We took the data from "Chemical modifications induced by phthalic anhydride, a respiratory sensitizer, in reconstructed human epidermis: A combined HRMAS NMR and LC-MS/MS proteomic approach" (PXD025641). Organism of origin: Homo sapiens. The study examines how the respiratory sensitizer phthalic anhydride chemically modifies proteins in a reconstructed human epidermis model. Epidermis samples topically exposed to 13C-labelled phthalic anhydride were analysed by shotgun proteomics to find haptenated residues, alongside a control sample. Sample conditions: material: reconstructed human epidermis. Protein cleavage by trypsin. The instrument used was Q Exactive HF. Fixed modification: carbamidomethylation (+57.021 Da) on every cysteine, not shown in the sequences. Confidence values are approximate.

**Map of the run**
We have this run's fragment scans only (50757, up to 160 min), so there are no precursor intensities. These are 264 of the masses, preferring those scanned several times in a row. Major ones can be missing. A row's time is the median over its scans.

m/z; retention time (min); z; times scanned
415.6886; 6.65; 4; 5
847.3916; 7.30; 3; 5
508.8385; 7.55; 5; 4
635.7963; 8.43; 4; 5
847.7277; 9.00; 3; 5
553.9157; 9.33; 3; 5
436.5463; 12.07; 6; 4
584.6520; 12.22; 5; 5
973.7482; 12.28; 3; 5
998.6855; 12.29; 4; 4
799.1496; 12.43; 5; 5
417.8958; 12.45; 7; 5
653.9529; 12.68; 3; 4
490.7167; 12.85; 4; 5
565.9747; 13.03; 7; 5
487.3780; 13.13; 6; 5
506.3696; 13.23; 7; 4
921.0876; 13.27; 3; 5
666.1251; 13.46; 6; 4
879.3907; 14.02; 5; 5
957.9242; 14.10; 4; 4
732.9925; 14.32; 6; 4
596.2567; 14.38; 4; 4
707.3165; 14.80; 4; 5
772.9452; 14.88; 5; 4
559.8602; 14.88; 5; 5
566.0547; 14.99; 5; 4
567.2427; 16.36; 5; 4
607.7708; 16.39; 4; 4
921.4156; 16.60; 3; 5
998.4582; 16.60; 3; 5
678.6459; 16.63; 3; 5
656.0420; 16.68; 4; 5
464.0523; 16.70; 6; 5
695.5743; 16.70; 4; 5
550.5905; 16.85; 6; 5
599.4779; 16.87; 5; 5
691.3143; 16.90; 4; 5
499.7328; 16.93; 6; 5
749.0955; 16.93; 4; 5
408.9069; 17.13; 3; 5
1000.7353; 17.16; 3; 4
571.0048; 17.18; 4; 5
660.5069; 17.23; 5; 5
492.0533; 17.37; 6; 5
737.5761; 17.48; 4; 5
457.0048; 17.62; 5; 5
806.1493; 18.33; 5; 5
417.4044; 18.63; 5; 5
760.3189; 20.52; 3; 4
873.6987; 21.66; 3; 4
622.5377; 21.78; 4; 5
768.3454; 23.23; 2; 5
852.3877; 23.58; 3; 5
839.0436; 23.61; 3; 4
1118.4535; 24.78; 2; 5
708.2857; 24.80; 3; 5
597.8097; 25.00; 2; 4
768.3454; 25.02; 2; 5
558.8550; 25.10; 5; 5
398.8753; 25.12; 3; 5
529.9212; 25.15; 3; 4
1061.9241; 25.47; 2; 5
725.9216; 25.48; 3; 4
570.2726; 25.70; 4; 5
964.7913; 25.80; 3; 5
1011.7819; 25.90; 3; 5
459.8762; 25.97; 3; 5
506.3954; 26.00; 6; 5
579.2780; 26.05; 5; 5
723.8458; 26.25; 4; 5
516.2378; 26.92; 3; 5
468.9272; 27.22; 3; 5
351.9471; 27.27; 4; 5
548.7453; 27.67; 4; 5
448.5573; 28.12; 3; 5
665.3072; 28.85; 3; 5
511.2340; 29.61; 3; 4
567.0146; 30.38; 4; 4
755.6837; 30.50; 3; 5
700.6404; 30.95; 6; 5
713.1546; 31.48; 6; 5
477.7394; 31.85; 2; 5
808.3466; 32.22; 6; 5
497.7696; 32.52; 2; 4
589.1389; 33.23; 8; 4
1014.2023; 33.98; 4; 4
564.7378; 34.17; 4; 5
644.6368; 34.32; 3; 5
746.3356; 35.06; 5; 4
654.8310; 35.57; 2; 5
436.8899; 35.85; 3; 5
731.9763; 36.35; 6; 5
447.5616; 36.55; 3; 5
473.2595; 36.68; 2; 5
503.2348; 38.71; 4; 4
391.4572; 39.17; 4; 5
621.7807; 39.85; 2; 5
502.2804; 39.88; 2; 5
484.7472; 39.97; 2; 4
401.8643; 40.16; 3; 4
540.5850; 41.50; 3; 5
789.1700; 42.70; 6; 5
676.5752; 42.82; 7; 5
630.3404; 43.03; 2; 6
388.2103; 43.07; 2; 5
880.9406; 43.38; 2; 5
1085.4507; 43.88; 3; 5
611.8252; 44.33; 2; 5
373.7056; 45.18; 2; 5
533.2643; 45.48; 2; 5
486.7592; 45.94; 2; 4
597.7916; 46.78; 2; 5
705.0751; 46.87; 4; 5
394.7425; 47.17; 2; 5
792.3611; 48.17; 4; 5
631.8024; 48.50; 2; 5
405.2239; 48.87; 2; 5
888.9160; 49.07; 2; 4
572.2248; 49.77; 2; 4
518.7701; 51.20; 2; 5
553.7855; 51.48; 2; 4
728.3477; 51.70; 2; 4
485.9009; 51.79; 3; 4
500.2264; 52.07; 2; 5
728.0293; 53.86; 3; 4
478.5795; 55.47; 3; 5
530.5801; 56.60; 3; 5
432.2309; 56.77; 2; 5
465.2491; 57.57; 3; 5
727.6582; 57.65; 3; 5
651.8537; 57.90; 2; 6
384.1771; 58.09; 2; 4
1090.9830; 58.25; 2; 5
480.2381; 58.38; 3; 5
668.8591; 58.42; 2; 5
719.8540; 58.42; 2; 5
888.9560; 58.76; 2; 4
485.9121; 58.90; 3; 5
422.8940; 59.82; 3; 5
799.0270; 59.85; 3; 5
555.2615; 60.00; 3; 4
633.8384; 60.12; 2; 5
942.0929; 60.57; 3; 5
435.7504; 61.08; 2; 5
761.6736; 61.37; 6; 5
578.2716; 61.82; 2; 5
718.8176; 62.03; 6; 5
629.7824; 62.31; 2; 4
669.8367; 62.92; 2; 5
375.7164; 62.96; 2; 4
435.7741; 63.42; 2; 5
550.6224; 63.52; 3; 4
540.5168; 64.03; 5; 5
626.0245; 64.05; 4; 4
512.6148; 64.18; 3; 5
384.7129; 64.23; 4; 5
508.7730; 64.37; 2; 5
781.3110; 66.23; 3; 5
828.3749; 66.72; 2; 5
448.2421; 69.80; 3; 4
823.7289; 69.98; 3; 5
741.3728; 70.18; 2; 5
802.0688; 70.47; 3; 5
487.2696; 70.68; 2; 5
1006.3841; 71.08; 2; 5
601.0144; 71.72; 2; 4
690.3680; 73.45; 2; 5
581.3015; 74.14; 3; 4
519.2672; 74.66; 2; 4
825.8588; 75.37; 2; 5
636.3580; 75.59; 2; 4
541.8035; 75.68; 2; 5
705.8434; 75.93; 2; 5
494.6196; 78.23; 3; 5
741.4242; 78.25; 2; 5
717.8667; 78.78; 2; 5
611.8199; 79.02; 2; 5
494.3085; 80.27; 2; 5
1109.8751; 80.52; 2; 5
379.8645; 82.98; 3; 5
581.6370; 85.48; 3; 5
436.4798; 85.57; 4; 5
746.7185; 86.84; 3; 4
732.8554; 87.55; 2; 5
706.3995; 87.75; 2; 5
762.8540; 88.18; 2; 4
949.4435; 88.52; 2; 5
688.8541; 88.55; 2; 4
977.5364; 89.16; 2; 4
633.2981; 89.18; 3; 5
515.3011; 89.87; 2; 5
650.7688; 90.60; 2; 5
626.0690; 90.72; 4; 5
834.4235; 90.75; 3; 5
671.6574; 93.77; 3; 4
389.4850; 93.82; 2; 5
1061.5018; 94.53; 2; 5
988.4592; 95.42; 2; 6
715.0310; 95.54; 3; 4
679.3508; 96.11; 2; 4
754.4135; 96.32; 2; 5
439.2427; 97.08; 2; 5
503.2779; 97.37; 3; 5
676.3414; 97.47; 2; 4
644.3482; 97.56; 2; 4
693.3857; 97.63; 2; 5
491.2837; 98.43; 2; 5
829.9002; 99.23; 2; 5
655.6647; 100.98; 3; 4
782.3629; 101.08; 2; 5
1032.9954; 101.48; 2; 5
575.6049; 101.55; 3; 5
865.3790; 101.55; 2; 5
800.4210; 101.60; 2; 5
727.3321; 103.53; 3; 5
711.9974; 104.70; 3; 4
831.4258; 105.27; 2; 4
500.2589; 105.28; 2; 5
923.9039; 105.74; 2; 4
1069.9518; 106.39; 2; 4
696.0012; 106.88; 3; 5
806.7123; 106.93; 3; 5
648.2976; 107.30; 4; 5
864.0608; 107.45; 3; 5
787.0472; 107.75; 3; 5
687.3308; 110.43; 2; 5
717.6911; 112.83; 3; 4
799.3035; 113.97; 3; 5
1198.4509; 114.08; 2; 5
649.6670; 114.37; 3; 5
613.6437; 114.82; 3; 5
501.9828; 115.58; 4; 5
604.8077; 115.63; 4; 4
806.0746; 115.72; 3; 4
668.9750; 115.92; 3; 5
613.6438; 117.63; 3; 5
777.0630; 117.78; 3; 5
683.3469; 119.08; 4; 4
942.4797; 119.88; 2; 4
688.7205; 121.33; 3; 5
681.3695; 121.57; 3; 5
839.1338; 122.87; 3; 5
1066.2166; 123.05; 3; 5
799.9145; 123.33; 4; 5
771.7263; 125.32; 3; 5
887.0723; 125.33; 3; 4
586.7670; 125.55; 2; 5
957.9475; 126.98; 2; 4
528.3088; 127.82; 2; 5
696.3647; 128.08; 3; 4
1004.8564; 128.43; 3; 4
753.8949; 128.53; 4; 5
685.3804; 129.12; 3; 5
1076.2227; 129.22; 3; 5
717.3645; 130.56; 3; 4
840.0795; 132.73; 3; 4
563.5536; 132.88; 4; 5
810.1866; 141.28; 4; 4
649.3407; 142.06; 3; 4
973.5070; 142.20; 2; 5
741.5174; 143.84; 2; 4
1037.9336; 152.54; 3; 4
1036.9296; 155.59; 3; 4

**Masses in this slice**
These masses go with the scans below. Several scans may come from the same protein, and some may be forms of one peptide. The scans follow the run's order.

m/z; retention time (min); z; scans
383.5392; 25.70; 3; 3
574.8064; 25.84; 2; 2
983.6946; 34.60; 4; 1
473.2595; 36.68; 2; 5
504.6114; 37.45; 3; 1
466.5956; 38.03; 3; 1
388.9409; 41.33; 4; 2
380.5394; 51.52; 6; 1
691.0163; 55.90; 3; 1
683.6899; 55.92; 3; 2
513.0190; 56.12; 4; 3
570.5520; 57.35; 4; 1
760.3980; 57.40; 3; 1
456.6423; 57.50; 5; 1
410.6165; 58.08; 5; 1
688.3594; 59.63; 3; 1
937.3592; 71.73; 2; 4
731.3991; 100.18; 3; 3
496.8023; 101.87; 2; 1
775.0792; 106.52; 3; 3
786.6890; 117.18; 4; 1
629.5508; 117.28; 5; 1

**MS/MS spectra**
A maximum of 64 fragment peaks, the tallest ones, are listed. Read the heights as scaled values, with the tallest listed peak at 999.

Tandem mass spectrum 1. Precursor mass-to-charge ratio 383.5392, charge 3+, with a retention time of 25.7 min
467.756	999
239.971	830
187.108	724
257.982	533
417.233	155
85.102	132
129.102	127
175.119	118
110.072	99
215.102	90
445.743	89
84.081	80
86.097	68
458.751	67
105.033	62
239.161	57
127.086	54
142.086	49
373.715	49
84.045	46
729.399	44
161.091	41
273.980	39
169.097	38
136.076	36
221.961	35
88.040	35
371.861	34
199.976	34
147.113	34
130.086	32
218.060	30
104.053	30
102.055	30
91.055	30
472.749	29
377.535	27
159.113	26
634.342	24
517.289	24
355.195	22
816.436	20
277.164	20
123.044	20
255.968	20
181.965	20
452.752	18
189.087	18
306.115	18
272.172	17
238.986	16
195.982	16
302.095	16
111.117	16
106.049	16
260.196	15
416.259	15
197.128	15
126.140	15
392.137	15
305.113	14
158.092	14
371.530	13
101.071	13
Proposed peptides:
1. DVTSSSRQIR (0.99)
From: Keratin, type I cytoskeletal 14 (KRT14, P02533) (or a close relative)
Peak annotations: y8++ at 467.756, a2+ at 187.108, y7++ at 417.233, y1+ at 175.119, b2+ at 215.102, Imm-L/I at 86.097, y8-H2O++ at 458.751, y6++ at 373.715, Imm-Q-NH3 at 84.045, y6-NH3+ at 729.399, internal TS-CO at 161.091, a1+ at 88.040, precursor-H2O+++ at 377.535, y9++ at 517.289, y7-NH3+ at 816.436, internal TS at 189.087, y3+ at 416.259, y1-NH3+ at 158.092, Imm-Q at 101.071

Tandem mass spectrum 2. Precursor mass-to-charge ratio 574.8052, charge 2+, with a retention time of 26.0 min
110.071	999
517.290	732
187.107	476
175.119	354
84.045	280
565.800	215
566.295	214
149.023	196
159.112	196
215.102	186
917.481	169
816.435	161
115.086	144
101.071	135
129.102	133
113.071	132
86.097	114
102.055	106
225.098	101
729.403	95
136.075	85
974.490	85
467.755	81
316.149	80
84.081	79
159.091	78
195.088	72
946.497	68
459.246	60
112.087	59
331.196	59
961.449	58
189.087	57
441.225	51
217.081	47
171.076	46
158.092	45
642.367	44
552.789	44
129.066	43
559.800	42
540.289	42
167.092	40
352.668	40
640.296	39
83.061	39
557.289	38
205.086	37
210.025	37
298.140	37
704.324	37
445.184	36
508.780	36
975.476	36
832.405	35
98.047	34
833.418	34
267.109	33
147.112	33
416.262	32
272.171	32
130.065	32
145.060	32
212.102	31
Same neutral mass as scan 1, at another charge and at about the same time. Shared peaks include that scan's b2+, y1+, y3+, y8++ and y9++.
Proposed peptides:
1. DVTSSSRQIR (0.98)
From: Keratin, type I cytoskeletal 14 (KRT14, P02533) (or a close relative)
Peak annotations: y9++ at 517.290, a2+ at 187.107, y1+ at 175.119, Imm-Q-NH3 at 84.045, precursor-H2O++ at 565.800, precursor-NH3++ at 566.295, b2+ at 215.102, y8-NH3+ at 917.481, y7-NH3+ at 816.435, Imm-Q at 101.071, Imm-L/I at 86.097, y6-NH3+ at 729.403, b9+ at 974.490, y8++ at 467.755, b3+ at 316.149, a9+ at 946.497, y8-NH3++ at 459.246, Imm-R-NH3 at 112.087, internal TS at 189.087, internal TS-H2O at 171.076, y1-NH3+ at 158.092, y5-NH3+ at 642.367, b3-H2O+ at 298.140, y9-NH3++ at 508.780, y3+ at 416.262

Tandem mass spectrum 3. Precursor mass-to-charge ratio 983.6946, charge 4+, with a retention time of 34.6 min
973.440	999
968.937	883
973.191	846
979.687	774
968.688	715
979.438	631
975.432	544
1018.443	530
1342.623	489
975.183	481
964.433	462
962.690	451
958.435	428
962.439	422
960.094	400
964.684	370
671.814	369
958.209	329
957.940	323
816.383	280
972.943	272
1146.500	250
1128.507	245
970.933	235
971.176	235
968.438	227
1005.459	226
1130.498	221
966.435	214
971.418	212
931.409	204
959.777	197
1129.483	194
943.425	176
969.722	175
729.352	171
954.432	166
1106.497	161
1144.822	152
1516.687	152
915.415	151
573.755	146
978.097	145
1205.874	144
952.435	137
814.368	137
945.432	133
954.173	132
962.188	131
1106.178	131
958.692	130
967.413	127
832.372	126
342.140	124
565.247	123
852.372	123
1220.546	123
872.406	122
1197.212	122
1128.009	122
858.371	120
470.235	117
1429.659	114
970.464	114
Proposed peptides:
1. EEESIQEIQRVLENDENVEEGNEEEDLEEDIPK as its M+3 isotope (0.10)
2. EEESIQEIQRVLENDEN[+0.9840]VEEGNEEEDLEEDIPK as its M+2 isotope (0.10)
3. EEESIQEIQRVLEN[+0.9840]DENVEEGNEEEDLEEDIPK as its M+2 isotope (0.10)
4. EEESIQEIQRVLENDENVEEGN[+0.9840]EEEDLEEDIPK as its M+2 isotope (0.05)
The extra dalton could be deamidation or an isotope peak.
From: Zinc finger protein DPF3 (DPF3, Q92784), if the peptide is right
Peak annotations for the leading candidate: b8+ at 958.435, b16-H2O++ at 962.439, y13+ at 1516.687, y14-H2O++ at 814.368

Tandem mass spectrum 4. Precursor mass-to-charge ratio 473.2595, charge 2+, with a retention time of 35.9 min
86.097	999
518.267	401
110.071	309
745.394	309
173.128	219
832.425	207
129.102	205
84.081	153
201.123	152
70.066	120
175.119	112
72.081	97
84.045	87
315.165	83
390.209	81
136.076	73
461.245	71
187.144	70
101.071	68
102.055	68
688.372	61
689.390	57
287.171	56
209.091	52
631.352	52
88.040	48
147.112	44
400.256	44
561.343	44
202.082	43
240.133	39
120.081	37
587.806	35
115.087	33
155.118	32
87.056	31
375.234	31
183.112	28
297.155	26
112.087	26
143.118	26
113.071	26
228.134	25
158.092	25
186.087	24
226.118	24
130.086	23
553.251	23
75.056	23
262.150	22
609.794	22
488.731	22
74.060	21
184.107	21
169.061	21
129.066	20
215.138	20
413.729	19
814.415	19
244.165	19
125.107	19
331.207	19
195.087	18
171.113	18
Proposed peptides:
1. SLNLAWNK (0.90)
From: Leucine-rich repeat-containing G-protein coupled receptor 5 (LGR5, O75473)
Peak annotations: Imm-L/I at 86.097, y4+ at 518.267, y6+ at 745.394, a2+ at 173.128, y1-H2O+ at 129.102, Imm-K-NH3 at 84.081, b2+ at 201.123, b3+ at 315.165, a3+ at 287.171, y5+ at 631.352, y1+ at 147.112, Imm-N at 87.056, b2-H2O+ at 183.112, b3-H2O+ at 297.155, internal LN at 228.134, y1-NH3+ at 130.086

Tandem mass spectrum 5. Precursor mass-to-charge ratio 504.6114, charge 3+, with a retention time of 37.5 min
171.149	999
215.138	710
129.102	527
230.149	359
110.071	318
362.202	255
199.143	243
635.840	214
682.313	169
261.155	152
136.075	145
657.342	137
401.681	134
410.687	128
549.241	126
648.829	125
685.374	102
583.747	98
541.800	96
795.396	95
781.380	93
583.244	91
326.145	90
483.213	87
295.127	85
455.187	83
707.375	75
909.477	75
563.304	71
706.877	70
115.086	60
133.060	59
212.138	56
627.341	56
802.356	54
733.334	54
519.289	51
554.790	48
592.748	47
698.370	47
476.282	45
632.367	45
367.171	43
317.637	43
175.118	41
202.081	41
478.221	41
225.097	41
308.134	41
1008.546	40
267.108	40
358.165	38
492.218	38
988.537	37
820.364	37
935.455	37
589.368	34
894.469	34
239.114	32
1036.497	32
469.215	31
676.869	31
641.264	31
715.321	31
Proposed peptides:
1. VVSTHEQVLR[+0.9840]TKN (0.90)
From: Keratin, type I cytoskeletal 14 (KRT14, P02533) (or a close relative)
Peak annotations: a2+ at 171.149, Imm-H at 110.071, y3+ at 362.202, b2+ at 199.143, y2+ at 261.155, y11++ at 657.342, y11-NH3++ at 648.829, b7+ at 781.380, internal STH at 326.145, internal STHE at 455.187, y12++ iso1 at 707.375, y9++ at 563.304, y12++ at 706.877, y1+ at 133.060, y4+ at 519.289, y9-NH3++ at 554.790, y5+ at 632.367, internal STH-H2O at 308.134, y8+ at 988.537

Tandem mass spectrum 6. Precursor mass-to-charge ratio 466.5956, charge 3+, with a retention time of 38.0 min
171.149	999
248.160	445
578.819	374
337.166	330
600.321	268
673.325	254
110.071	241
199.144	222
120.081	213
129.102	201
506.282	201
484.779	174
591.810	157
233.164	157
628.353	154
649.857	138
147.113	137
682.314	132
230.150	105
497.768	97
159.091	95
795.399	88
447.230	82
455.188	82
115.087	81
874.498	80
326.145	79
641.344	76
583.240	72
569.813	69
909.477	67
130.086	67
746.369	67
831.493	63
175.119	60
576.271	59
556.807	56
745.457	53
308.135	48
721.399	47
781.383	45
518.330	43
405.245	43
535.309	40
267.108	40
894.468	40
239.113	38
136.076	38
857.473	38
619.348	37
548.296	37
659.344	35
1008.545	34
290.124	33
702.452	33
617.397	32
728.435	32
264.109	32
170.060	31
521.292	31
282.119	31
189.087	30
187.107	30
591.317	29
Compared with scan 5, this peptide measures about 114.05 Da lighter. Recurring here: scan 5's b2+ and b7+. Shifted by that mass: scan 5's y2+ to 147.113 (y1+ here), y3+ to 248.160 (y2+ here), y4+ to 405.245 (y3+ here), y5+ to 518.330 (y4+ here), y8+ to 874.498 (y7+ here).
Proposed peptides:
1. VVSTHEQVLR[+0.9840]TK (0.90)
From: Keratin, type I cytoskeletal 14 (KRT14, P02533) (or a close relative)
Peak annotations: a2+ at 171.149, y2+ at 248.160, y10++ at 600.321, Imm-H at 110.071, b2+ at 199.144, y1-H2O+ at 129.102, y8++ at 506.282, y10-NH3++ at 591.810, y11++ at 649.857, y1+ at 147.113, y2-H2O+ at 230.150, y8-NH3++ at 497.768, internal STHE at 455.188, y7+ at 874.498, internal STH at 326.145, y11-NH3++ at 641.344, y1-NH3+ at 130.086, y9++ at 556.807, y6+ at 745.457, internal STH-H2O at 308.135, b7+ at 781.383, y4+ at 518.330, y3+ at 405.245, internal HE at 267.108, internal TH at 239.113, y7-NH3+ at 857.473, y9-NH3++ at 548.296, y5+ at 617.397, y6-NH3+ at 728.435, internal ST at 189.087, internal VS at 187.107, y10-H2O++ at 591.317

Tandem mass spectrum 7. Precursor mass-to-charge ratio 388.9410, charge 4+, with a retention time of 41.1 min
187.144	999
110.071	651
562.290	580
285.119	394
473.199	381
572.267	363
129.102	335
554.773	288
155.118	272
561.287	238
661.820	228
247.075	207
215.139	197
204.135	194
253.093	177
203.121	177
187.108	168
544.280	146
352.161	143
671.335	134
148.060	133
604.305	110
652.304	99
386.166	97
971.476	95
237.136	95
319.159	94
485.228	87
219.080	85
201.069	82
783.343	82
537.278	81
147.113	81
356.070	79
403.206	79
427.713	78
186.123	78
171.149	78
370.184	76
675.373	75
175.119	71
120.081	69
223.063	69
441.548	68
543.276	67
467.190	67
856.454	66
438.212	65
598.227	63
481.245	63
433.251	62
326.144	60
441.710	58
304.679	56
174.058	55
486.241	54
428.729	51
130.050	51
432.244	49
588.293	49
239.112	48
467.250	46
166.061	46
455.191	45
Proposed peptides:
1. VMDVHDGKVVSTHE (0.99)
From: Keratin, type I cytoskeletal 14 (KRT14, P02533) (or a close relative)
Peak annotations: Imm-H at 110.071, y2+ at 285.119, y4+ at 473.199, y5+ at 572.267, y10++ at 554.773, y12++ at 661.820, a2+ at 203.121, internal DVH at 352.161, y6+ at 671.335, y1+ at 148.060, y11++ at 604.305, y3+ at 386.166, y9+ at 971.476, y13+++ at 485.228, y11+++ at 403.206, y10+++ at 370.184, y12+++ at 441.548, internal DVHD at 467.190, y8+ at 856.454, internal HDGK at 438.212, internal STH at 326.144, b8++ at 441.710, y9++ at 486.241, y8++ at 428.729, y1-H2O+ at 130.050, y4-H2O+ at 455.191

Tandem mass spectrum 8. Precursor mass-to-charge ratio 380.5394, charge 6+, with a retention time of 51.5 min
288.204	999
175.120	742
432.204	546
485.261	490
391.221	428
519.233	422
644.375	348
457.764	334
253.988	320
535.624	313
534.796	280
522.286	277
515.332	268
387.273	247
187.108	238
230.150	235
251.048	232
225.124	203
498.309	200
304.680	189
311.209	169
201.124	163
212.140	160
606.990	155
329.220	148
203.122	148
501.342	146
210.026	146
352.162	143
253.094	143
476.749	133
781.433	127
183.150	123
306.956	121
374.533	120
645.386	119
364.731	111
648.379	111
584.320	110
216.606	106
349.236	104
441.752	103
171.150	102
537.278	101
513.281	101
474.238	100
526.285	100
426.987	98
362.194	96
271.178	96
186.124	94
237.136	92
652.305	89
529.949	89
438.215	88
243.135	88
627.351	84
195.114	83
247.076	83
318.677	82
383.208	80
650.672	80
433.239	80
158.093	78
Proposed peptides:
1. TKVMDVHDGKVVSTHEQVLR (0.99)
From: Keratin, type I cytoskeletal 14 (KRT14, P02533) (or a close relative)
Peak annotations: y2+ at 288.204, y1+ at 175.120, y8++ at 485.261, y6++ at 391.221, y5+ at 644.375, y14+++ at 535.624, y9++ at 534.796, y4+ at 515.332, y3+ at 387.273, internal VS at 187.108, b2+ at 230.150, y4-NH3+ at 498.309, b3-H2O+ at 311.209, b2-H2O+ at 212.140, y16+++ at 606.990, b3+ at 329.220, internal DVH at 352.162, internal HD at 253.094, y8-NH3++ at 476.749, y6+ at 781.433, y11++ at 648.379, internal KVMD at 474.238, y9-NH3++ at 526.285, y2-NH3+ at 271.178, internal GK at 186.124, internal VH at 237.136, y5-NH3+ at 627.351, internal MD at 247.076, y17+++ at 650.672, y1-NH3+ at 158.093

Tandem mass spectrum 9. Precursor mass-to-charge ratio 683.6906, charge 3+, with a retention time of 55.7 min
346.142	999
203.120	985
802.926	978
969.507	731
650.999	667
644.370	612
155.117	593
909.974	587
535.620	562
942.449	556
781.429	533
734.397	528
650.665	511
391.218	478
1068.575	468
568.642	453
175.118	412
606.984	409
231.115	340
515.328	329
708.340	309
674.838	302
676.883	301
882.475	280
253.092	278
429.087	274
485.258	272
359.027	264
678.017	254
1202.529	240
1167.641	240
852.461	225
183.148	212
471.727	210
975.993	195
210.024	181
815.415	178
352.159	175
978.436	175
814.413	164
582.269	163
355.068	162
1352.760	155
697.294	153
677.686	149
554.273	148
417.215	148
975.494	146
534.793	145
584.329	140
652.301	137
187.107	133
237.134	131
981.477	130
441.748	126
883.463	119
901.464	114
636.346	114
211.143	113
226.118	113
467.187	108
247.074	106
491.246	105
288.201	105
Relative to scan 8, this peptide measures about 229.14 Da lighter. The peaks in common include that scan's y4+, y5+, y6+, y6++, y8++, y9++, y16+++ and y17+++.
Proposed peptides:
1. VMDVHDGKVVSTHEQVLR (0.99)
From: Keratin, type I cytoskeletal 14 (KRT14, P02533) (or a close relative)
Peak annotations: b3+ at 346.142, a2+ at 203.120, y14++ at 802.926, y8+ at 969.507, y17+++ iso1 at 650.999, y5+ at 644.370, y16++ at 909.974, y6+ at 781.429, y13++ at 734.397, y17+++ at 650.665, y6++ at 391.218, y9+ at 1068.575, y15+++ at 568.642, y1+ at 175.118, y16+++ at 606.984, b2+ at 231.115, y4+ at 515.328, y12++ at 676.883, y7+ at 882.475, internal HD at 253.092, y8++ at 485.258, precursor-NH3+++ at 678.017, y10+ at 1167.641, y15++ at 852.461, y17++ iso1 at 975.993, internal DVH at 352.159, b5+ at 582.269, y12+ at 1352.760, b6+ at 697.294, precursor-H2O+++ at 677.686, a5+ at 554.273, y17++ at 975.494, y9++ at 534.793, y10++ at 584.329, internal VS at 187.107, internal VH at 237.134, b9+ at 981.477, y16-NH3++ at 901.464, internal DVHD at 467.187, internal MD at 247.074, b9++ at 491.246, y2+ at 288.201

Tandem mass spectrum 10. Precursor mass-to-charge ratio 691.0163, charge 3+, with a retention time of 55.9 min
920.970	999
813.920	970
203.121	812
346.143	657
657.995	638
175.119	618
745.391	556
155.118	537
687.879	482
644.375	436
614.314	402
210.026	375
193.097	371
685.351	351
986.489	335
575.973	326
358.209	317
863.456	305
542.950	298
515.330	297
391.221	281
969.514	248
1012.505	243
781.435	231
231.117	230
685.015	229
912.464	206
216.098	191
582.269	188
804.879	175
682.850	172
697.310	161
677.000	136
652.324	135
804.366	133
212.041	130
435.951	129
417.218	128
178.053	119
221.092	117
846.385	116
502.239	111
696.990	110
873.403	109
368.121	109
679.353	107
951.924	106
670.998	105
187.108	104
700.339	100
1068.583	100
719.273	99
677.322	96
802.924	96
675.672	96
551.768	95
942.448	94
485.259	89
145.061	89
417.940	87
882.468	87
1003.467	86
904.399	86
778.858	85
Compared with scan 9, the neutral mass is about 21.98 Da heavier. The peaks in common include that scan's y1+, y4+, y5+, y6+, y6++, y8+, y8++ and y9+. Shifted by that mass, divided by the ion's charge: that scan's b6+ to 719.273, b9+ to 1003.467, b9++ to 502.239, y13++ to 745.391, y14++ to 813.920.
Proposed peptides:
1. VMDVHDGKVVSTHEQVLR with a sodium ion in place of a proton (+21.982 Da); the site is not settled (0.90)
From: Keratin, type I cytoskeletal 14 (KRT14, P02533) (or a close relative)
Peak annotations: y16++ at 920.970, y14++ at 813.920, a2+ at 203.121, b3+ at 346.143, y17+++ at 657.995, y1+ at 175.119, y13++ at 745.391, y5+ at 644.375, y16+++ at 614.314, precursor-NH3+++ at 685.351, y17++ at 986.489, y15+++ at 575.973, y15++ at 863.456, y4+ at 515.330, y6++ at 391.221, y8+ at 969.514, y6+ at 781.435, b2+ at 231.117, precursor-H2O+++ at 685.015, y16-NH3++ at 912.464, b5+ at 582.269, b9++ at 502.239, internal VS at 187.108, y9+ at 1068.583, b6+ at 719.273, b10++ at 551.768, y8++ at 485.259, b9+ at 1003.467, b8+ at 904.399, b14++ at 778.858

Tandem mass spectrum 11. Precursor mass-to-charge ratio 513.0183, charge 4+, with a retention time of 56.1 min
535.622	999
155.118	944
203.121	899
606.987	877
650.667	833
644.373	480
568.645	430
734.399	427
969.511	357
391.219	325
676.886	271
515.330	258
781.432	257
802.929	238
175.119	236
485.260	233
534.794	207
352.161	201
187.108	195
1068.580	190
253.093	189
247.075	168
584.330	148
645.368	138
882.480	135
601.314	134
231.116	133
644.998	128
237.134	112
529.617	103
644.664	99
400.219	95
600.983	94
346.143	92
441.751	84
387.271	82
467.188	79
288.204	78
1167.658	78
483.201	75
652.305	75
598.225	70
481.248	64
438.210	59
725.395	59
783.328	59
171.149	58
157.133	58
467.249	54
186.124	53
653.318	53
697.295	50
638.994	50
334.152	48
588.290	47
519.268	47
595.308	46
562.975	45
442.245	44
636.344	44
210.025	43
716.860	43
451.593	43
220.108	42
The same neutral mass as scan 9, in a different charge state and at about the same time. Recurring here: that scan's y10+, y10++, y12++, y13++, y14++, y15+++, y16+++ and y17+++.
Proposed peptides:
1. VMDVHDGKVVSTHEQVLR (0.99)
From: Keratin, type I cytoskeletal 14 (KRT14, P02533) (or a close relative)
Peak annotations: y14+++ at 535.622, a2+ at 203.121, y16+++ at 606.987, y17+++ at 650.667, y5+ at 644.373, y15+++ at 568.645, y13++ at 734.399, y8+ at 969.511, y6++ at 391.219, y12++ at 676.886, y4+ at 515.330, y6+ at 781.432, y14++ at 802.929, y1+ at 175.119, y8++ at 485.260, y9++ at 534.794, internal DVH at 352.161, internal VS at 187.108, y9+ at 1068.580, internal HD at 253.093, internal MD at 247.075, y10++ at 584.330, y7+ at 882.480, b2+ at 231.116, internal VH at 237.134, internal DGKV at 400.219, b3+ at 346.143, y3+ at 387.271, internal DVHD at 467.188, y2+ at 288.204, y10+ at 1167.658, internal MDVH at 483.201, internal HDGK at 438.210, y13-H2O++ at 725.395, internal GK at 186.124, b6+ at 697.295, y12+++ at 451.593

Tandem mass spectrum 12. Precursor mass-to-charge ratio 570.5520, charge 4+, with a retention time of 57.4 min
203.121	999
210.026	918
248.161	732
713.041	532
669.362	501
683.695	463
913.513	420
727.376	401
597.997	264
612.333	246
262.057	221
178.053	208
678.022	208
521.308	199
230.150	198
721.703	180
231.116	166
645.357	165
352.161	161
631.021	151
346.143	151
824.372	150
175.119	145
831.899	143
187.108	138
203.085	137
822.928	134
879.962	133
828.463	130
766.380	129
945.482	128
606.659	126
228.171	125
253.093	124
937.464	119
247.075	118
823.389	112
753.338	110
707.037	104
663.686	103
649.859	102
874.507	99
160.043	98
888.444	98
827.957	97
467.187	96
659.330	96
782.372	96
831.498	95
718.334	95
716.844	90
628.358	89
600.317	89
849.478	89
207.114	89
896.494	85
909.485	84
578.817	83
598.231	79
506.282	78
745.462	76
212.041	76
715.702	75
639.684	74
Compared with scan 6, this peptide measures about 881.41 Da heavier. Recurring here: that scan's y2+, y6+, y7+, y8++, y10++ and y11++.
Proposed peptides:
1. VMDVHDGKVVSTHEQVLR[+0.9840]TK (0.75)
2. VMDVHDGKVVSTHEQ[+0.9840]VLRTK (0.05)
Too few site-determining ions to place the modification firmly.
From: Keratin, type I cytoskeletal 14 (KRT14, P02533) (or a close relative)
Peak annotations for the leading candidate: a2+ at 203.121, y2+ at 248.161, y18+++ at 683.695, y19+++ at 727.376, y16+++ at 612.333, b18+++ at 678.022, y2-H2O+ at 230.150, b2+ at 231.116, y17+++ at 645.357, internal DVH at 352.161, b3+ at 346.143, b15++ at 831.899, b15-NH3++ at 823.389, y11++ at 649.859, y7+ at 874.507, internal DVHD at 467.187, y10++ at 600.317, y16-NH3++ at 909.485, y8++ at 506.282, y6+ at 745.462

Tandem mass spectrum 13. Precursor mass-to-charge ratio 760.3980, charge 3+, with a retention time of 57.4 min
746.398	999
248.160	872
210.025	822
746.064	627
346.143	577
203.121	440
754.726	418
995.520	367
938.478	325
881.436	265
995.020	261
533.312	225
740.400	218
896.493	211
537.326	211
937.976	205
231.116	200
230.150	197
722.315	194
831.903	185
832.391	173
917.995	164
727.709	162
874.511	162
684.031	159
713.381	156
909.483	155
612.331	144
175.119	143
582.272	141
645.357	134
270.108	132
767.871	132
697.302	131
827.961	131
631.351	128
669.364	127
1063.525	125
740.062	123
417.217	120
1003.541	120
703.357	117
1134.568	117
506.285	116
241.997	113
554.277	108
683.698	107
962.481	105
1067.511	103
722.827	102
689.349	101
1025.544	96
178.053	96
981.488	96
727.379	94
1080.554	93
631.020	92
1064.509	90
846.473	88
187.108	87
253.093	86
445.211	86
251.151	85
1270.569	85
Compared with scan 6, the neutral mass is about 881.41 Da heavier. The peaks in common include scan 6's y2+, y7+ and y8++. Shifted by that mass: scan 6's b2+ to 1080.554 (b10+ here).
Proposed peptides:
1. VMDVHDGKVVSTHEQVLR[+0.9840]TK (0.90)
From: Keratin, type I cytoskeletal 14 (KRT14, P02533) (or a close relative)
Peak annotations: y2+ at 248.160, b3+ at 346.143, a2+ at 203.121, precursor-NH3+++ at 754.726, b17++ iso1 at 938.478, b16++ at 881.436, b17++ at 937.976, b2+ at 231.116, y2-H2O+ at 230.150, b15++ at 831.903, y16++ at 917.995, y19+++ iso1 at 727.709, y7+ at 874.511, y18+++ iso1 at 684.031, y16-NH3++ at 909.483, b5+ at 582.272, y17+++ at 645.357, b14++ at 767.871, b6+ at 697.302, b10-NH3+ at 1063.525, a4+ at 417.217, b13++ at 703.357, y8++ at 506.285, a5+ at 554.277, y18+++ at 683.698, b9+ at 981.488, y19+++ at 727.379, b10+ at 1080.554, b4+ at 445.211, y4-NH3++ at 251.151

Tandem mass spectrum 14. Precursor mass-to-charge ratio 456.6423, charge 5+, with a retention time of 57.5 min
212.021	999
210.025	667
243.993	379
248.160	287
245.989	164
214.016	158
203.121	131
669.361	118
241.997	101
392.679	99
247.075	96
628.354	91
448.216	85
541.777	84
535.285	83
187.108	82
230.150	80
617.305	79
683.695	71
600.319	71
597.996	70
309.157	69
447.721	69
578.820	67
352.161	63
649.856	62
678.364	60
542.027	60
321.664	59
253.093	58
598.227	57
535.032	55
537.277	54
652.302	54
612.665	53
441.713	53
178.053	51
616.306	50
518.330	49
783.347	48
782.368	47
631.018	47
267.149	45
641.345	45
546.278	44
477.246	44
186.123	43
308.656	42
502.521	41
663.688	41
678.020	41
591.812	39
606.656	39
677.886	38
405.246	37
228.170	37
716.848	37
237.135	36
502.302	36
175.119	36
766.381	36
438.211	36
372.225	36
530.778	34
Proposed peptides:
1. VMDVHDGKVVSTHEQVLR[+0.9840]TK (0.40)
From: Keratin, type I cytoskeletal 14 (KRT14, P02533) (or a close relative), if the peptide is right
Peak annotations: y2+ at 248.160, a2+ at 203.121, y2-H2O+ at 230.150, y18+++ at 683.695, y10++ at 600.319, y11++ at 649.856, b8++ at 441.713, y4+ at 518.330, y11-NH3++ at 641.345, b18+++ at 678.020, y10-NH3++ at 591.812, y3+ at 405.246

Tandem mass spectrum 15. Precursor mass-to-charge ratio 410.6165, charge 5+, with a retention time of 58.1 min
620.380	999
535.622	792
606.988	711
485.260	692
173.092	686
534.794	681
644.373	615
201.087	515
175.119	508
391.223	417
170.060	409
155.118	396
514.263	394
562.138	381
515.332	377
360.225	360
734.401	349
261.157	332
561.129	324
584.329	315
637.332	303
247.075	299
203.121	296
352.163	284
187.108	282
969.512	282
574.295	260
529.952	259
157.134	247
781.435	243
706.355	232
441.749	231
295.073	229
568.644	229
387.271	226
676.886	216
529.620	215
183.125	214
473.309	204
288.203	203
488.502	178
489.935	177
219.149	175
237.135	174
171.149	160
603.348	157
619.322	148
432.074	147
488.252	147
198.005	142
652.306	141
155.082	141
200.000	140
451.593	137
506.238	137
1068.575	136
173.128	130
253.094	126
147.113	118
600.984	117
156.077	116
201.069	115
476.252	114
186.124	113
Same neutral mass as scan 11, in a different charge state, but 2 min later. Shared peaks include scan 11's y9++, y10++, y12++, y12+++, y13++, y14+++, y15+++ and y16+++.
Proposed peptides:
1. VMDVHDGKVVSTHEQVLR (0.99)
From: Keratin, type I cytoskeletal 14 (KRT14, P02533) (or a close relative)
Peak annotations: y14+++ at 535.622, y16+++ at 606.988, y8++ at 485.260, y9++ at 534.794, y5+ at 644.373, y1+ at 175.119, y6++ at 391.223, y4+ at 515.332, y13++ at 734.401, y10++ at 584.329, internal MD at 247.075, a2+ at 203.121, internal DVH at 352.163, internal VS at 187.108, y8+ at 969.512, y6+ at 781.435, y7++ at 441.749, y15+++ at 568.644, y3+ at 387.271, y12++ at 676.886, y2+ at 288.203, y13+++ at 489.935, internal VH at 237.135, y12+++ at 451.593, y9+ at 1068.575, internal HD at 253.094, y8-H2O++ at 476.252, internal GK at 186.124

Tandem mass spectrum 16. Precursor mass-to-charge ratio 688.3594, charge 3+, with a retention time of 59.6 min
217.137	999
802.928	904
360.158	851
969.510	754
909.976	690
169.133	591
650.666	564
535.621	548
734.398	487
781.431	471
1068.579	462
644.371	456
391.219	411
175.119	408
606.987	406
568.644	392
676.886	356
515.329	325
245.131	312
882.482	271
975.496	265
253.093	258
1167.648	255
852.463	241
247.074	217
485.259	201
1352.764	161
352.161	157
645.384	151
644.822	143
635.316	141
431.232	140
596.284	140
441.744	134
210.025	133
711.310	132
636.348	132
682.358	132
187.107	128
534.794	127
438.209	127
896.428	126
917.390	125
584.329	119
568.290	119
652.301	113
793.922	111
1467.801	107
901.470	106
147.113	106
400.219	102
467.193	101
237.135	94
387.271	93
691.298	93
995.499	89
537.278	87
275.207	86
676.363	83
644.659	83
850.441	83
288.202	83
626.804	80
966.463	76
Proposed peptides: none found

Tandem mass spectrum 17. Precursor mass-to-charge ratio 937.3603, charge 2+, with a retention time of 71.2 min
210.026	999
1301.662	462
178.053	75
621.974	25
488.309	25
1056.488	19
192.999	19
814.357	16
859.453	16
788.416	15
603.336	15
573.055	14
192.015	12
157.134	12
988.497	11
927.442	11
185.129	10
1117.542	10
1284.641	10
Proposed peptides: none found

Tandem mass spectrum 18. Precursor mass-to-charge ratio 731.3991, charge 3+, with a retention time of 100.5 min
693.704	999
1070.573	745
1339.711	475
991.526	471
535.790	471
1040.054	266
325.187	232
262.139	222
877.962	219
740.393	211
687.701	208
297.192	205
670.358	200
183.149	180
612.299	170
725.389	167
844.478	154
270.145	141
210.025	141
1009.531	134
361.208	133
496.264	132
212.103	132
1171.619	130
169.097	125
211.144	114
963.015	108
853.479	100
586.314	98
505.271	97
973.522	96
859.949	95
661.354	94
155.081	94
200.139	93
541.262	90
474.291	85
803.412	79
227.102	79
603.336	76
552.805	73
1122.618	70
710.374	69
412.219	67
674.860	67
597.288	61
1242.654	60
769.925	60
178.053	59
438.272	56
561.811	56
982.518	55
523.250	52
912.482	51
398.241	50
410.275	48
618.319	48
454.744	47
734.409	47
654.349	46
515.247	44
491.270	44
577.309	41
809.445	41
Proposed peptides:
1. IPGGLSEAKPATPEIQEIVDK (0.99)
From: Cystatin-A (CSTA, P01040)
Peak annotations: y20+++ at 693.704, y9+ at 1070.573, y12+ at 1339.711, y19++ at 991.526, y9++ at 535.790, y20++ at 1040.054, b4+ at 325.187, y2+ at 262.139, y16++ at 877.962, a4+ at 297.192, y12++ at 670.358, a2+ at 183.149, b8+ at 725.389, y7+ at 844.478, internal PAT at 270.145, y3+ at 361.208, internal PGG at 212.103, y10+ at 1171.619, internal PA at 169.097, b2+ at 211.144, y18++ at 963.015, b9+ at 853.479, y10++ at 586.314, y8+ at 973.522, b17++ at 859.949, y12-H2O++ at 661.354, internal PG at 155.081, internal AK at 200.139, internal PGGLSE at 541.262, y4+ at 474.291, internal PE at 227.102, y5+ at 603.336, b12-H2O++ at 552.805, b12+ at 1122.618, internal PEIQEI at 710.374, internal PGGLS at 412.219, b14++ at 674.860, internal PEIQE at 597.288, y11+ at 1242.654, y14++ at 769.925, b5+ at 438.272, b12++ at 561.811, y19-H2O++ at 982.518, internal KPAT at 398.241, a5+ at 410.275, y13++ at 734.409, b7+ at 654.349, y10-H2O++ at 577.309

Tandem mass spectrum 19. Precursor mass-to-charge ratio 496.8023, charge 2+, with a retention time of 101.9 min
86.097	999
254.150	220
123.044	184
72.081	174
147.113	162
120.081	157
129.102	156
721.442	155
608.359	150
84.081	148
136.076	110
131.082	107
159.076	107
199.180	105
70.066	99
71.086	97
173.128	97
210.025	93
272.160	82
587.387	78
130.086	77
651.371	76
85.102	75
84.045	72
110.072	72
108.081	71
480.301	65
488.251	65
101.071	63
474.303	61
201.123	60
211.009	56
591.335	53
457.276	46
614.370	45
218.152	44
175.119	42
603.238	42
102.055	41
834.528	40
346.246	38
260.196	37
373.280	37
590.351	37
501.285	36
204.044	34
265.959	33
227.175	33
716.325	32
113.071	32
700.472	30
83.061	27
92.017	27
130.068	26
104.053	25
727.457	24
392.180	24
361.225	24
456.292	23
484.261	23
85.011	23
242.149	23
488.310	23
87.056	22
Proposed peptides:
1. ATVIHNPLK (0.80)
From: Zinc finger protein DPF3 (DPF3, Q92784), if the peptide is right
Peak annotations: Imm-L/I at 86.097, b3-H2O+ at 254.150, Imm-V at 72.081, y1+ at 147.113, y1-H2O+ at 129.102, y6+ at 721.442, y5+ at 608.359, Imm-K-NH3 at 84.081, Imm-P at 70.066, internal TV-CO at 173.128, b3+ at 272.160, y1-NH3+ at 130.086, Imm-H at 110.072, internal TV at 201.123, y5-NH3+ at 591.335, y2+ at 260.196, y6++ at 361.225, Imm-N at 87.056

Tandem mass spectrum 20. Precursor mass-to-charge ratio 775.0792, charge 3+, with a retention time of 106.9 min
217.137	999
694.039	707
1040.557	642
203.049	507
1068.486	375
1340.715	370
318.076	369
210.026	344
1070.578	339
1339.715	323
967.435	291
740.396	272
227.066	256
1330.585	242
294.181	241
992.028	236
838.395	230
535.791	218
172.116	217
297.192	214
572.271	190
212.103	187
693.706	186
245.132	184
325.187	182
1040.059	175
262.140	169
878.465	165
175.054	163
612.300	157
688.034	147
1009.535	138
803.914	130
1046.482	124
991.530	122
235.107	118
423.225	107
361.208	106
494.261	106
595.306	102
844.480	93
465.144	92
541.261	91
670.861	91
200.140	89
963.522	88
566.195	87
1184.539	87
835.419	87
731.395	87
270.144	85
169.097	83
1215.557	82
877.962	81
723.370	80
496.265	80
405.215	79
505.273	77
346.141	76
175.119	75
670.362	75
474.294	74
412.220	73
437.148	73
Compared with scan 18, this peptide measures about 131.04 Da heavier. The peaks in common include that scan's y9+, y9++, y12+, y12++, y16++, y19++, y20++ and y20+++.
Proposed peptides:
1. MIPGGLSEAKPATPEIQEIVDK (0.90)
From: Cystatin-A (CSTA, P01040)
Peak annotations: a2+ at 217.137, y12+ iso1 at 1340.715, y9+ at 1070.578, y12+ at 1339.715, y19++ iso1 at 992.028, y9++ at 535.791, internal AKP at 297.192, internal PGG at 212.103, y20+++ at 693.706, b2+ at 245.132, internal IPGG at 325.187, y20++ at 1040.059, y2+ at 262.140, y16++ iso1 at 878.465, y19++ at 991.530, y3+ at 361.208, y7+ at 844.480, internal PGGLSE at 541.261, y12++ iso1 at 670.861, y6+ at 731.395, internal PAT at 270.144, y16++ at 877.962, y12++ at 670.362, y4+ at 474.294, internal PGGLS at 412.220

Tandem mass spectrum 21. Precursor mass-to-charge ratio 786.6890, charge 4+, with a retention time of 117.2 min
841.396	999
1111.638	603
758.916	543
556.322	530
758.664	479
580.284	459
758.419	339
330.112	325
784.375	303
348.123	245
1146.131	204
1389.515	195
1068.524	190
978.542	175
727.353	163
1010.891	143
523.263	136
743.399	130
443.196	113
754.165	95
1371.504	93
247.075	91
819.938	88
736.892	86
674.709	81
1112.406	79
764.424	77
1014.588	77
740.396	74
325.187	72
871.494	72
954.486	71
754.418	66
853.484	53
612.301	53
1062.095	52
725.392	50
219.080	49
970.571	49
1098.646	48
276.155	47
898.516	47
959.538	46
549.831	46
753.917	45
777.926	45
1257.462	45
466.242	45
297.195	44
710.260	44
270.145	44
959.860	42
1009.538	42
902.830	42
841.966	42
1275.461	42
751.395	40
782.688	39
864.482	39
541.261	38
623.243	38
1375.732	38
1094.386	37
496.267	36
Against scan 18, the neutral mass is about 951.55 Da heavier. The peaks in common include scan 18's b4+, b8+ and b9+. Shifted by that mass, divided by the ion's charge: scan 18's y10++ to 1062.095 (y18++ here), y12++ to 1146.131 (y20++ here), y20+++ to 1010.891 (y28+++ here).
Proposed peptides:
1. IPGGLSEAKPATPEIQEIVDKVKPQLEEK (0.99)
From: Cystatin-A (CSTA, P01040)
Peak annotations: b22+++ at 758.419, y20++ at 1146.131, y27+++ at 978.542, y28+++ at 1010.891, y6+ at 743.399, y17+++ at 674.709, y20+++ at 764.424, b4+ at 325.187, y7+ at 871.494, b9+ at 853.484, y18++ at 1062.095, b8+ at 725.392, y8+ at 970.571, y9+ at 1098.646, y2+ at 276.155, y15++ at 898.516, y26+++ at 959.538, y9++ at 549.831, y13++ at 777.926, a4+ at 297.195, internal PAT at 270.145, y24+++ at 902.830, y14++ at 841.966, internal PGGLSE at 541.261

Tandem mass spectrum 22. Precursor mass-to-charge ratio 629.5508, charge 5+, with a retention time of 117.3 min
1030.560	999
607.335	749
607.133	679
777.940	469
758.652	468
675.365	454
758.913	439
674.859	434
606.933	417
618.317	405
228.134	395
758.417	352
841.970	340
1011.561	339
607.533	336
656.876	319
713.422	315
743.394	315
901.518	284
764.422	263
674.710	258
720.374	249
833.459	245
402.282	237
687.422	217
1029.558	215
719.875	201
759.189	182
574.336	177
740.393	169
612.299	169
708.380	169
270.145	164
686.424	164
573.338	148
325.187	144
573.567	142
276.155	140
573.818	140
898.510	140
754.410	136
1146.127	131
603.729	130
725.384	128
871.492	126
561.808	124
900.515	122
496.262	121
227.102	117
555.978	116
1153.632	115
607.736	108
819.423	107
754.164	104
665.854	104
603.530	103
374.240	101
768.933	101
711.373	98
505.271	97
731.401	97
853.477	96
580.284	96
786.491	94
The same neutral mass as scan 21, in a different charge state and at about the same time. Shared peaks include that scan's y6+, y7+, y13++, y14++, y15++, y17+++, y20++ and y20+++.
Proposed peptides:
1. IPGGLSEAKPATPEIQEIVDKVKPQLEEK (0.99)
From: Cystatin-A (CSTA, P01040)
Peak annotations: y10++ at 607.335, y28^5 iso1 at 607.133, y13++ at 777.940, b14++ iso1 at 675.365, b14++ at 674.859, y28^5 at 606.933, b22+++ at 758.417, y14++ at 841.970, y17++ at 1011.561, y11++ at 656.876, y12++ at 713.422, y6+ at 743.394, y20+++ at 764.422, y17+++ at 674.710, b24+++ at 833.459, internal PAT at 270.145, b4+ at 325.187, y2+ at 276.155, y15++ at 898.510, y20++ at 1146.127, b8+ at 725.384, y7+ at 871.492, b12++ at 561.808, b14-H2O++ at 665.854, y13-H2O++ at 768.933, b15++ at 731.401, b9+ at 853.477
Looks chimeric with: NIEDVIAQGIGK, 2+, precursor 628.85. Ions: b2+ at 228.134, y4+ at 374.240, y6+ at 573.338, y7+ at 686.424, y9+ at 900.515, y10+ at 1029.558

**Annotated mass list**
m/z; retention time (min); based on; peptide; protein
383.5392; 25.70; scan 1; DVTSSSRQIR; KRT14 (or a close relative)
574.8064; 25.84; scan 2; DVTSSSRQIR; KRT14 (or a close relative)
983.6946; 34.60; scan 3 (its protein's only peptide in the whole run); EEESIQEIQRVLENDENVEEGNEEEDLEEDIPK as its M+3 isotope (only a guess); DPF3, if the peptide is right (rests on one peptide)
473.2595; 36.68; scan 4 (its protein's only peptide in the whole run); SLNLAWNK; LGR5 (rests on one peptide)
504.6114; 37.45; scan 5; VVSTHEQVLR[+0.9840]TKN; KRT14 (or a close relative)
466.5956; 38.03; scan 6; VVSTHEQVLR[+0.9840]TK; KRT14 (or a close relative)
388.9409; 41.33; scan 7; VMDVHDGKVVSTHE; KRT14 (or a close relative)
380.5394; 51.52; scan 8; TKVMDVHDGKVVSTHEQVLR; KRT14 (or a close relative)
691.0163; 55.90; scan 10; VMDVHDGKVVSTHEQVLR plus a sodium ion in place of a proton (+21.982 Da), site not determined; KRT14 (or a close relative)
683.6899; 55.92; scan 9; VMDVHDGKVVSTHEQVLR; KRT14 (or a close relative)
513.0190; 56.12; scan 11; VMDVHDGKVVSTHEQVLR; KRT14 (or a close relative)
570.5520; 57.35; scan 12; VMDVHDGKVVSTHEQVLR[+0.9840]TK (site uncertain); KRT14 (or a close relative)
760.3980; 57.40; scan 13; VMDVHDGKVVSTHEQVLR[+0.9840]TK; KRT14 (or a close relative)
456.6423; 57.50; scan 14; VMDVHDGKVVSTHEQVLR[+0.9840]TK (only a guess); KRT14 (or a close relative), if the peptide is right
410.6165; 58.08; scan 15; VMDVHDGKVVSTHEQVLR; KRT14 (or a close relative)
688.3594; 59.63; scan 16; unknown; -
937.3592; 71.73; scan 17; unknown; -
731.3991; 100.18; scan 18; IPGGLSEAKPATPEIQEIVDK; CSTA
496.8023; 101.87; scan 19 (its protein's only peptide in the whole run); ATVIHNPLK (uncertain); DPF3, if the peptide is right (rests on one peptide)
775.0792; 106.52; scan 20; MIPGGLSEAKPATPEIQEIVDK; CSTA
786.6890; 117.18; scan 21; IPGGLSEAKPATPEIQEIVDKVKPQLEEK; CSTA
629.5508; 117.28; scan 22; IPGGLSEAKPATPEIQEIVDKVKPQLEEK; CSTA

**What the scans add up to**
- Scans 1, 2, 5, 6, 7, 8, 9, 10, 11, 12, 13 and 15: 7 peptides of Keratin, type I cytoskeletal 14 (KRT14, P02533). These scans cover residues 440-472 of its 472 residues. Scan 14 may belong here too.
- Scans 18, 20, 21 and 22: 3 peptides of Cystatin-A (CSTA, P01040). These scans cover residues 1-30 of its 98 residues.